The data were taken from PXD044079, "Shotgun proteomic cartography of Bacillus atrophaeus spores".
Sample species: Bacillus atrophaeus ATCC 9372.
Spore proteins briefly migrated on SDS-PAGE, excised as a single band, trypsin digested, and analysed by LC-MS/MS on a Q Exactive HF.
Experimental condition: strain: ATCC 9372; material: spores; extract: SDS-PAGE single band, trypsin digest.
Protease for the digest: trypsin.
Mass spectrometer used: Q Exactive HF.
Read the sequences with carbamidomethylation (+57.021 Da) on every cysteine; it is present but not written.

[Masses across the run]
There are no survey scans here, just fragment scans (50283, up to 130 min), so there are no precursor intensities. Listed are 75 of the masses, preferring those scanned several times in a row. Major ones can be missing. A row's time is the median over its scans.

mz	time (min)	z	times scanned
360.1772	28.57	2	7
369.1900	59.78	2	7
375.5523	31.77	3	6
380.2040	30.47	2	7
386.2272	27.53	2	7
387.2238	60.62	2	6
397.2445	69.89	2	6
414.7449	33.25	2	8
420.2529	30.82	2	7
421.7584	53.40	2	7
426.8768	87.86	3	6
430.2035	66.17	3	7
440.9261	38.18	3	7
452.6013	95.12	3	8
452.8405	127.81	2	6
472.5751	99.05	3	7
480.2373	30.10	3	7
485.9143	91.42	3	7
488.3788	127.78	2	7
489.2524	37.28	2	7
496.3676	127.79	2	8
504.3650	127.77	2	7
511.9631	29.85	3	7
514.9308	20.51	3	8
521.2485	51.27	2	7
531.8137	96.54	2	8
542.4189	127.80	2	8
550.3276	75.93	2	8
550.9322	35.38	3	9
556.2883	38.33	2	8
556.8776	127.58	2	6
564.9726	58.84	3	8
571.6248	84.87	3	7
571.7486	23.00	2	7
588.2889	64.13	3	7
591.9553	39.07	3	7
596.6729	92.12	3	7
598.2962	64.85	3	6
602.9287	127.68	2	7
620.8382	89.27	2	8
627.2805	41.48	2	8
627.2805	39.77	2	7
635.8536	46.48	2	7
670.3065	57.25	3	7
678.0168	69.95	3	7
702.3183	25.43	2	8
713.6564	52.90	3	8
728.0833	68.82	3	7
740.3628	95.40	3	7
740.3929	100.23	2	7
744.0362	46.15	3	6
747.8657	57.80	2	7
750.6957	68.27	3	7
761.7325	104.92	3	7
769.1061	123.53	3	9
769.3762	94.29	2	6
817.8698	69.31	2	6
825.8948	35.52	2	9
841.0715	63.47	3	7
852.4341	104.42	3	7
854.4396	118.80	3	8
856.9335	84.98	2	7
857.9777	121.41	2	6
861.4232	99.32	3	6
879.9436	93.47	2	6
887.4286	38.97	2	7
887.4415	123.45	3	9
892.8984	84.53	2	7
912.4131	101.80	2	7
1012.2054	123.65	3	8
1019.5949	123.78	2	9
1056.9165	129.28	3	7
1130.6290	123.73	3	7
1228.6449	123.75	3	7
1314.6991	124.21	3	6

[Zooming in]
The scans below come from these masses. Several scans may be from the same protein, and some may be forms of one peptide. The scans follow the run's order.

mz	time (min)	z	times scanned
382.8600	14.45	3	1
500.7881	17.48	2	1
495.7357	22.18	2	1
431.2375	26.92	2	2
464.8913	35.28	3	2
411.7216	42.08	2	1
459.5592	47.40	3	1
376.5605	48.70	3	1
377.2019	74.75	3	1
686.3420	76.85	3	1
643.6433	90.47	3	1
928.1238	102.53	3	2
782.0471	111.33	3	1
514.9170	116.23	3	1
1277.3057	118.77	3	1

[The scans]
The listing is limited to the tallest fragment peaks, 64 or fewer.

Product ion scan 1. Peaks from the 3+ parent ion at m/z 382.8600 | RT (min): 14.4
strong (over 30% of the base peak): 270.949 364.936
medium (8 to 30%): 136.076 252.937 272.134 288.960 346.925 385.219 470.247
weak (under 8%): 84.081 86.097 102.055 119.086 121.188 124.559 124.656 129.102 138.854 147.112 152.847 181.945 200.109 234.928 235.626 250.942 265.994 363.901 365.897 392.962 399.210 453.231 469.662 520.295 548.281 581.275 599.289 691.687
Explained peaks: 399.210 (y3), 200.109 (y3^2), 470.247 (y4), 235.626 (y4^2), 599.289 (y5), 272.134 (b2), 385.219 (b3), 548.281 (b4), 581.275 (y5-H2O), 86.097 (imm L/I), 102.055 (imm E), 136.076 (imm Y)
Best hit: RDIYEAHRS, probability 0.99

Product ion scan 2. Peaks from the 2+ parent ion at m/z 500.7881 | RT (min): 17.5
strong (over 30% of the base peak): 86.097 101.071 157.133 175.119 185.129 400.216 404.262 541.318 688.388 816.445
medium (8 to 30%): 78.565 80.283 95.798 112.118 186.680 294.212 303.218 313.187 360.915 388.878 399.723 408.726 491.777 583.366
Explained peaks: 175.119 (y1), 303.218 (y2), 404.262 (y3), 541.318 (y4), 688.388 (y5), 816.445 (y6), 408.726 (y6^2), 185.129 (b2), 313.187 (b3), 399.723 (y6-H2O^2), 400.216 (y6-NH3^2), 157.133 (a2), 491.777 (p-H2O^2), 86.097 (imm L/I), 101.071 (imm Q)
Best hit: ALQFHTKR, probability 0.99

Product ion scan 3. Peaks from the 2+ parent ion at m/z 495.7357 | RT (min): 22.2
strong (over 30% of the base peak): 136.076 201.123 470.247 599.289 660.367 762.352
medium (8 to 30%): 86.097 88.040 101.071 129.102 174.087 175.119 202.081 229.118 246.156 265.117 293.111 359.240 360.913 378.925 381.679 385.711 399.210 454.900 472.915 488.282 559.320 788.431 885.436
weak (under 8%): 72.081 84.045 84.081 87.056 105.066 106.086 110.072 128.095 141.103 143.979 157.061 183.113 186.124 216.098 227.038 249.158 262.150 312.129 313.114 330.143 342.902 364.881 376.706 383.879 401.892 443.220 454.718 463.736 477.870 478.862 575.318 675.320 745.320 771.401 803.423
Against scan 1, the neutral mass is about 156.10 Da lighter. The peaks in common include scan 1's y3, y4 and y5. Shifted by that mass: scan 1's b3 to 229.118 (b2 here).
Explained peaks: 262.150 (y2), 399.210 (y3), 470.247 (y4), 599.289 (y5), 762.352 (y6), 381.679 (y6^2), 229.118 (b2), 745.320 (y6-NH3), 88.040 (a1), 201.123 (a2), 265.117 (internal YE-CO), 293.111 (internal YE), 84.045 (imm E-H2O), 86.097 (imm L/I), 110.072 (imm H), 136.076 (imm Y)
Best hit: DIYEAHRS, probability 0.99
Probable second peptide in the scan: NSQTAEIAR (2+, m/z 495.25): 175.119 (y1), 202.081 (b2), 246.156 (y2), 330.143 (b3), 359.240 (y3), 488.282 (y4), 559.320 (y5), 660.367 (y6), 788.431 (y7)

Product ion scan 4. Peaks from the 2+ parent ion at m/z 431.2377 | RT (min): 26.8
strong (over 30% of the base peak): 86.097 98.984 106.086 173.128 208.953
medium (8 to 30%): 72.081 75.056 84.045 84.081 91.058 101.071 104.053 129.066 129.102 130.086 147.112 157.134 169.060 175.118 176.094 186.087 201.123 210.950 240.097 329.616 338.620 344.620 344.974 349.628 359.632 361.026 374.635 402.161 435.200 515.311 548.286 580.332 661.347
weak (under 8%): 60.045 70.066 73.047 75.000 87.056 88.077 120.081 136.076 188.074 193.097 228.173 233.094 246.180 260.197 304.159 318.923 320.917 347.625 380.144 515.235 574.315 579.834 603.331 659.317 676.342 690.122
Explained peaks: 147.112 (y1), 260.197 (y2), 574.315 (y5), 661.347 (y6), 201.123 (b2), 129.102 (y1-H2O), 130.086 (y1-NH3), 60.045 (a1), 173.128 (a2), 402.161 (internal SGQE), 84.045 (imm E-H2O), 84.081 (imm K-NH3), 86.097 (imm L/I), 101.071 (imm Q)
Best hit: SLSGQEIK, probability 0.95

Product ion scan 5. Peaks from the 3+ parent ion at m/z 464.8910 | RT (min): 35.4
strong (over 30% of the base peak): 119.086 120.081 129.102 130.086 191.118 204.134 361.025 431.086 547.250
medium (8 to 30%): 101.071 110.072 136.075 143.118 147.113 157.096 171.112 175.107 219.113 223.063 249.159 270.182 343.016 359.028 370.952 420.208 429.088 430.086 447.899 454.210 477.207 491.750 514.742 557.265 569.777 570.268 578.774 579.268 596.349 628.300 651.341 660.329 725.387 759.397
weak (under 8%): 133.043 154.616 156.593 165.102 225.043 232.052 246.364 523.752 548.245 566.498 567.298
Explained peaks: 147.113 (y1), 204.134 (y2), 420.208 (y4), 557.265 (y5), 628.300 (y6), 523.752 (y10^2), 219.113 (b2), 129.102 (y1-H2O), 130.086 (y1-NH3), 491.750 (y10-CH4SO^2), 514.742 (y10-H2O^2), 578.774 (y11-H2O^2), 579.268 (y11-NH3^2), 191.118 (a2), 101.071 (imm Q), 110.072 (imm H), 120.081 (imm F)
Best hit: AFQGTM[Oxidation]LAHTDGK, probability 0.99

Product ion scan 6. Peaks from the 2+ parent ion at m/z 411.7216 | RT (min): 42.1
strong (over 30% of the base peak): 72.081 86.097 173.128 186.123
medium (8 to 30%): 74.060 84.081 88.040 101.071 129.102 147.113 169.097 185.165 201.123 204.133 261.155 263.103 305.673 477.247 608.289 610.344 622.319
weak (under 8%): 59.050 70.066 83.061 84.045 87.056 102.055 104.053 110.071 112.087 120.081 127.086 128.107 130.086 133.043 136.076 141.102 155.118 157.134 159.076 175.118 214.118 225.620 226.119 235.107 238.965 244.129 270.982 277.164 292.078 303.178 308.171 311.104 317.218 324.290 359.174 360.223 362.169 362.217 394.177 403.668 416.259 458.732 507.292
Explained peaks: 147.113 (y1), 261.155 (y2), 360.223 (y3), 507.292 (y4), 622.319 (y5), 201.123 (b2), 129.102 (y1-H2O), 130.086 (y1-NH3), 244.129 (y2-NH3), 74.060 (a1), 173.128 (a2), 362.169 (internal VDF), 72.081 (imm V), 84.081 (imm K-NH3), 87.056 (imm N), 88.040 (imm D), 120.081 (imm F)
Best hit: TVDFVNK, probability 0.99

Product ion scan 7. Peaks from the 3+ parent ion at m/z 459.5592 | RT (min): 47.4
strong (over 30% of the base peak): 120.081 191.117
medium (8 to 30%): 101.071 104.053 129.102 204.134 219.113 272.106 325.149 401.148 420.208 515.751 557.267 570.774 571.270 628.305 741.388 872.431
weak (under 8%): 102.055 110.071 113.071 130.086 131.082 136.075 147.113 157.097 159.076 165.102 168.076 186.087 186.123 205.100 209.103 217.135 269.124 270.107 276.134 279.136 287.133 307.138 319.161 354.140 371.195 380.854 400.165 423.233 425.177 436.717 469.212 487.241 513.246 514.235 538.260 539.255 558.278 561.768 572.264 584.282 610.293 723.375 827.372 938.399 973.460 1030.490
Relative to scan 5, the neutral mass is about 16.00 Da lighter. Shared peaks include scan 5's b2, y1, y2, y4, y5 and y6. Moved by the same mass, divided by the ion's charge: that scan's y10^2 to 515.751.
Explained peaks: 147.113 (y1), 204.134 (y2), 319.161 (y3), 420.208 (y4), 557.267 (y5), 279.136 (y5^2), 628.305 (y6), 741.388 (y7), 371.195 (y7^2), 872.431 (y8), 436.717 (y8^2), 487.241 (y9^2), 1030.490 (y10), 515.751 (y10^2), 219.113 (b2), 129.102 (y1-H2O), 130.086 (y1-NH3), 186.123 (y2-H2O), 539.255 (y5-H2O), 610.293 (y6-H2O), 723.375 (y7-H2O), 570.774 (y11-H2O^2), 571.270 (y11-NH3^2), 191.117 (a2), 131.082 (internal GT-CO), 159.076 (internal GT), 186.087 (internal QG), 209.103 (internal AH), 269.124 (internal QGT-H2O), 276.134 (internal FQ), 287.133 (internal QGT), 354.140 (internal HTD), 423.233 (internal LAHT), 425.177 (internal AHTD), 101.071 (imm Q), 104.053 (imm M), 110.071 (imm H), 120.081 (imm F)
Best hit: AFQGTMLAHTDGK, probability 0.99

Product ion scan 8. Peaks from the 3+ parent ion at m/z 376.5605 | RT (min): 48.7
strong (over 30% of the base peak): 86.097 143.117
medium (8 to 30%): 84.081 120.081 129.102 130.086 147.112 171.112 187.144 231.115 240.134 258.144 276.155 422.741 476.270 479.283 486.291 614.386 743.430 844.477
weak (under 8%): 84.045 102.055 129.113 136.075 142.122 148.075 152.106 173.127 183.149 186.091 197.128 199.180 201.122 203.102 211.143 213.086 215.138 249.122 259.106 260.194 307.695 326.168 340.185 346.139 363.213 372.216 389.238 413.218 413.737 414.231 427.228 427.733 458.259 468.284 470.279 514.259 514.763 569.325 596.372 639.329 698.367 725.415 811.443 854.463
Explained peaks: 147.112 (y1), 276.155 (y2), 389.238 (y3), 486.291 (y4), 614.386 (y5), 307.695 (y5^2), 743.430 (y6), 372.216 (y6^2), 844.477 (y7), 422.741 (y7^2), 479.283 (y8^2), 171.112 (b2), 129.102 (y1-H2O), 130.086 (y1-NH3), 258.144 (y2-H2O), 468.284 (y4-H2O), 596.372 (y5-H2O), 725.415 (y6-H2O), 363.213 (y6-H2O^2), 413.737 (y7-H2O^2), 414.231 (y7-NH3^2), 470.279 (y8-H2O^2), 143.117 (a2), 183.149 (internal PL-CO), 187.144 (internal LT-CO), 197.128 (internal LT-H2O), 211.143 (internal PL), 215.138 (internal LT), 340.185 (internal PLE), 84.045 (imm E-H2O), 84.081 (imm K-NH3), 86.097 (imm L/I), 102.055 (imm E)
Best hit: GLLTEKPLEK, probability 0.99

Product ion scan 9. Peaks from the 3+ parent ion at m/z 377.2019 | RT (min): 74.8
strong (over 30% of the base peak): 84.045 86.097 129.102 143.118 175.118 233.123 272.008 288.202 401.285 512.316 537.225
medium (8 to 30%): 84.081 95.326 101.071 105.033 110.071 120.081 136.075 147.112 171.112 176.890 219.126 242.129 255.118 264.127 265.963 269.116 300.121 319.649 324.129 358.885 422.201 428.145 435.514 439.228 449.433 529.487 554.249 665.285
Explained peaks: none made
Best hit: none found

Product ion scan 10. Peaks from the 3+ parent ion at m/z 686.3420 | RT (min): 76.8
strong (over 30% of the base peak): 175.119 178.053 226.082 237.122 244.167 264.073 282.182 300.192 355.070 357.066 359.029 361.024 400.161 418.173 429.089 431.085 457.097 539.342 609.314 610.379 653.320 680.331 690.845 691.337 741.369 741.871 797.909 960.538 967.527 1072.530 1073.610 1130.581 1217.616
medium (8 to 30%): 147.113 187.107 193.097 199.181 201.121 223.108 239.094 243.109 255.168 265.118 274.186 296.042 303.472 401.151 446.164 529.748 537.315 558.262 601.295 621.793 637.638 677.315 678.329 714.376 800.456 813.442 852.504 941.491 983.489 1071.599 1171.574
Explained peaks: 147.113 (y1), 539.342 (y4), 610.379 (y5), 852.504 (y7), 967.527 (y8), 1130.581 (y9), 1217.616 (y10), 609.314 (y10^2), 690.845 (y11^2), 741.369 (y12^2), 797.909 (y13^2), 243.109 (b2), 677.315 (b6), 226.082 (b2-NH3), 446.164 (b4-NH3), 558.262 (b5-H2O), 680.331 (p-H2O^3), 741.871 (y12^2 iso1)
Best hit: QNGYLTYSYDELAHVRK, probability 0.99

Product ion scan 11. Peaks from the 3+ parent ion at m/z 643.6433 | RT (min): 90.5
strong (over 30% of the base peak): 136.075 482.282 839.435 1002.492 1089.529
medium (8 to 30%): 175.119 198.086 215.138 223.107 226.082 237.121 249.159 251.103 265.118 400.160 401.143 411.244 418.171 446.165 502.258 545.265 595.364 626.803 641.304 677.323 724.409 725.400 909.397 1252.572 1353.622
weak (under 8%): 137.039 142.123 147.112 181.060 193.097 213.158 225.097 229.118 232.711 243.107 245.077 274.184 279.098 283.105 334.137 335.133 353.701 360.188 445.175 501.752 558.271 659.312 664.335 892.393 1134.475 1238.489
Against scan 10, the neutral mass is about 128.10 Da lighter. The peaks in common include that scan's b2 and b6. Moved by the same mass: that scan's y4 to 411.244 (y3 here), y5 to 482.282 (y4 here), y7 to 724.409 (y6 here), y8 to 839.435 (y7 here), y9 to 1002.492 (y8 here).
Explained peaks: 175.119 (y1), 274.184 (y2), 411.244 (y3), 482.282 (y4), 595.364 (y5), 724.409 (y6), 839.435 (y7), 1002.492 (y8), 501.752 (y8^2), 1089.529 (y9), 545.265 (y9^2), 1252.572 (y10), 626.803 (y10^2), 1353.622 (y11), 243.107 (b2), 677.323 (b6), 353.701 (y6-H2O^2), 225.097 (b2-H2O), 226.082 (b2-NH3), 283.105 (b3-NH3), 445.175 (b4-H2O), 446.165 (b4-NH3), 558.271 (b5-H2O), 659.312 (b6-H2O), 909.397 (b8-H2O), 215.138 (internal LT), 223.107 (internal YS-CO), 237.121 (internal TY-CO), 245.077 (internal DE), 251.103 (internal YS), 265.118 (internal TY), 279.098 (internal YD), 335.133 (internal NGY), 136.075 (imm Y)
Best hit: QNGYLTYSYDELAHVR, probability 0.99

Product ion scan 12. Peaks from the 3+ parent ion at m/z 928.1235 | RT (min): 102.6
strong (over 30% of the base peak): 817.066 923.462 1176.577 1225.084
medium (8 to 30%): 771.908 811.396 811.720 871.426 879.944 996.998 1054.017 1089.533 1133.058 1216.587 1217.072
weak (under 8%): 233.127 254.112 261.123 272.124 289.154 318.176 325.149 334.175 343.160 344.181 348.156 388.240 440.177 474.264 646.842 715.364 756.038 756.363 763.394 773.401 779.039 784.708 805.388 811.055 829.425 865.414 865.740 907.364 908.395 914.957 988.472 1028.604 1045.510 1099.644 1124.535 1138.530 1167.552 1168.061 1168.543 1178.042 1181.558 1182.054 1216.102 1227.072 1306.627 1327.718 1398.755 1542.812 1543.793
Explained peaks: 388.240 (y3), 646.842 (y11^2), 715.364 (y12^2), 1542.812 (y13), 771.908 (y13^2), 829.425 (y14^2), 879.944 (y15^2), 923.462 (y16^2), 996.998 (y17^2), 1054.017 (y18^2), 1089.533 (y19^2), 1133.058 (y20^2), 1176.577 (y21^2), 1225.084 (y22^2), 817.066 (y22^3), 1306.627 (y23^2), 334.175 (b3), 763.394 (y13-NH3^2), 871.426 (y15-NH3^2), 914.957 (y16-NH3^2), 988.472 (y17-NH3^2), 1045.510 (y18-NH3^2), 1167.552 (y21-H2O^2), 1168.061 (y21-NH3^2), 1216.102 (y22-H2O^2), 1216.587 (y22-NH3^2), 865.414 (b17-H2O^2), 1124.535 (b21-H2O^2), 233.127 (internal YP-CO), 254.112 (internal PSS-H2O), 261.123 (internal YP), 272.124 (internal PSS), 343.160 (internal PSSA), 348.156 (internal YPS)
Best hit: GIYPSSANFSTDLHSLGQYVQEGRR, probability 0.99

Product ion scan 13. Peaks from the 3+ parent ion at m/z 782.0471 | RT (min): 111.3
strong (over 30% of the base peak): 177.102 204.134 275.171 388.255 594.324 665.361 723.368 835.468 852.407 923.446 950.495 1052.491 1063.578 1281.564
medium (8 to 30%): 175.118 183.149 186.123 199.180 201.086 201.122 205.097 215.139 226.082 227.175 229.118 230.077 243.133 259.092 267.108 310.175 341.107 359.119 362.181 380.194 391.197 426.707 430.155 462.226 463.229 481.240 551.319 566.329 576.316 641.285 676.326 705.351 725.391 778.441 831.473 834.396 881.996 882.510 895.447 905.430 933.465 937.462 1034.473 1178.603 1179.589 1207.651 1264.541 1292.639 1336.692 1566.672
Explained peaks: 204.134 (y2), 275.171 (y3), 388.255 (y4), 551.319 (y5), 665.361 (y6), 778.441 (y7), 835.468 (y8), 950.495 (y9), 1063.578 (y10), 1178.603 (y11), 1292.639 (y12), 267.108 (b2), 380.194 (b3), 481.240 (b4), 594.324 (b5), 723.368 (b6), 852.407 (b7), 426.707 (b7^2), 923.446 (b8), 462.226 (b8^2), 1052.491 (b9), 1281.564 (b11), 641.285 (b11^2), 186.123 (y2-H2O), 933.465 (y9-NH3), 463.229 (b4-H2O), 576.316 (b5-H2O), 705.351 (b6-H2O), 834.396 (b7-H2O), 905.430 (b8-H2O), 1034.473 (b9-H2O), 1264.541 (b11-NH3), 566.329 (a5), 895.447 (a8), 201.086 (internal EA), 201.122 (internal DL-CO), 215.139 (internal LT), 229.118 (internal DL), 230.077 (internal ND), 243.133 (internal EL), 259.092 (internal EE), 341.107 (internal END-H2O), 359.119 (internal END), 391.197 (internal LNY), 430.155 (internal AEND)
Best hit: HELTIEEAENDLDGLNYLAGK, probability 0.99

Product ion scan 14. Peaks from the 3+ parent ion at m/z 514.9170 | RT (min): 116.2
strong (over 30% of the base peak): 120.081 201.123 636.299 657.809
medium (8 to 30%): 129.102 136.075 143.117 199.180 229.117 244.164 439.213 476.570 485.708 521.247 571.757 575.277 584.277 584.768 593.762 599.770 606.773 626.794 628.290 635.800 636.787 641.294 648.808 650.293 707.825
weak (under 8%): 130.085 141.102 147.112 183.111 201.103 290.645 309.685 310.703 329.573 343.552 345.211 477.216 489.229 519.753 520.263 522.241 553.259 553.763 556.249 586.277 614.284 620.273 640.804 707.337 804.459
Explained peaks: 147.112 (y1), 244.164 (y2), 345.211 (y3), 519.753 (y9^2), 584.277 (y10^2), 657.809 (y11^2), 476.570 (y12^3), 229.117 (b2), 129.102 (y1-H2O), 130.085 (y1-NH3), 575.277 (y10-H2O^2), 648.808 (y11-H2O^2), 201.123 (a2), 120.081 (imm F)
Best hit: DLFETVLNVETPK + a calcium ion in place of two protons (+37.947 Da) (site open), probability 0.90

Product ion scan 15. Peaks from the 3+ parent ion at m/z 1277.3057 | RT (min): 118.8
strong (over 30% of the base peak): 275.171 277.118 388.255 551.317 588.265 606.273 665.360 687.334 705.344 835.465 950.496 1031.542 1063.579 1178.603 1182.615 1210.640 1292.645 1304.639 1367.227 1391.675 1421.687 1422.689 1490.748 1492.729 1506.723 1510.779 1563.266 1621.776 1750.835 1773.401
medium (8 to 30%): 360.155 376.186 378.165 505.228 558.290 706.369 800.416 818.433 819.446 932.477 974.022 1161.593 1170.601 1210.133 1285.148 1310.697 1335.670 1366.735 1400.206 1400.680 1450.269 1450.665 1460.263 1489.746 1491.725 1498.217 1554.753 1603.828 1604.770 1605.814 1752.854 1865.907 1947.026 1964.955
Against scan 13, this peptide measures about 1485.78 Da heavier. The peaks in common include scan 13's y4, y5, y6, y8, y9, y10, y11 and y12. Shifted by that mass: that scan's b2 to 1752.854 (b15 here).
Explained peaks: 275.171 (y3), 388.255 (y4), 551.317 (y5), 665.360 (y6), 835.465 (y8), 950.496 (y9), 1063.579 (y10), 1178.603 (y11), 1292.645 (y12), 1421.687 (y13), 1492.729 (y14), 1621.776 (y15), 1750.835 (y16), 1964.955 (y18), 1285.148 (y23^2), 1335.670 (y24^2), 1400.206 (y25^2), 1506.723 (y27^2), 1563.266 (y28^2), 376.186 (b3), 505.228 (b4), 606.273 (b5), 705.344 (b6), 818.433 (b7), 932.477 (b8), 1031.542 (b9), 1752.854 (b15), 1498.217 (b26^2), 1161.593 (y11-NH3), 1391.675 (y25-NH3^2), 1554.753 (y28-NH3^2), 1603.828 (y29-H2O^2), 588.265 (b5-H2O), 687.334 (b6-H2O), 800.416 (b7-H2O), 1605.814 (b14-H2O), 277.118 (internal FE), 360.155 (internal FET-H2O), 378.165 (internal FET), 1422.689 (y13 iso1)
Best hit: DLFETVLNVETPKHELTIEEAENDLDGLNYLAGK, probability 0.99

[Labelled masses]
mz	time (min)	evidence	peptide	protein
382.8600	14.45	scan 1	RDIYEAHRS	NADPH-dependent aldo-keto reductase (A0ABM5LYE0)
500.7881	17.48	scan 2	ALQFHTKR	NADPH-dependent aldo-keto reductase (A0ABM5LYE0)
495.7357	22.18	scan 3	DIYEAHRS	NADPH-dependent aldo-keto reductase (A0ABM5LYE0)
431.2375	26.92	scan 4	SLSGQEIK	NADPH-dependent aldo-keto reductase (A0ABM5LYE0)
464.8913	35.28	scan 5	AFQGTM[Oxidation]LAHTDGK	pgi
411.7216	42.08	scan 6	TVDFVNK	pgi
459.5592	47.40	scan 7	AFQGTMLAHTDGK	pgi
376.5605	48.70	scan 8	GLLTEKPLEK	NADPH-dependent aldo-keto reductase (A0ABM5LYE0)
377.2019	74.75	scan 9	unassigned	-
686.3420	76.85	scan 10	QNGYLTYSYDELAHVRK	NADPH-dependent aldo-keto reductase (A0ABM5LYE0)
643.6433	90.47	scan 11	QNGYLTYSYDELAHVR	NADPH-dependent aldo-keto reductase (A0ABM5LYE0)
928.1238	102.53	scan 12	GIYPSSANFSTDLHSLGQYVQEGRR	pgi
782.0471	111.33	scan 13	HELTIEEAENDLDGLNYLAGK	pgi
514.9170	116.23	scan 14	DLFETVLNVETPK with a calcium ion in place of two protons (+37.947 Da); the site is not settled	pgi
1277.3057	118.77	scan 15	DLFETVLNVETPKHELTIEEAENDLDGLNYLAGK	pgi

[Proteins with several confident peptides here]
- Scans 1, 2, 3, 4, 8, 10 and 11: 7 peptides of NADPH-dependent aldo-keto reductase (BATR1942_10100, A0ABM5LYE0). These scans cover residues 202-211, 218-234 and 283-306 of its 306 residues.
- Scans 5, 6, 7, 12, 13, 14 and 15: 6 peptides of Glucose-6-phosphate isomerase (pgi, A0ABM5M0D8). These scans cover residues 298-363 and 365-377 of its 450 residues.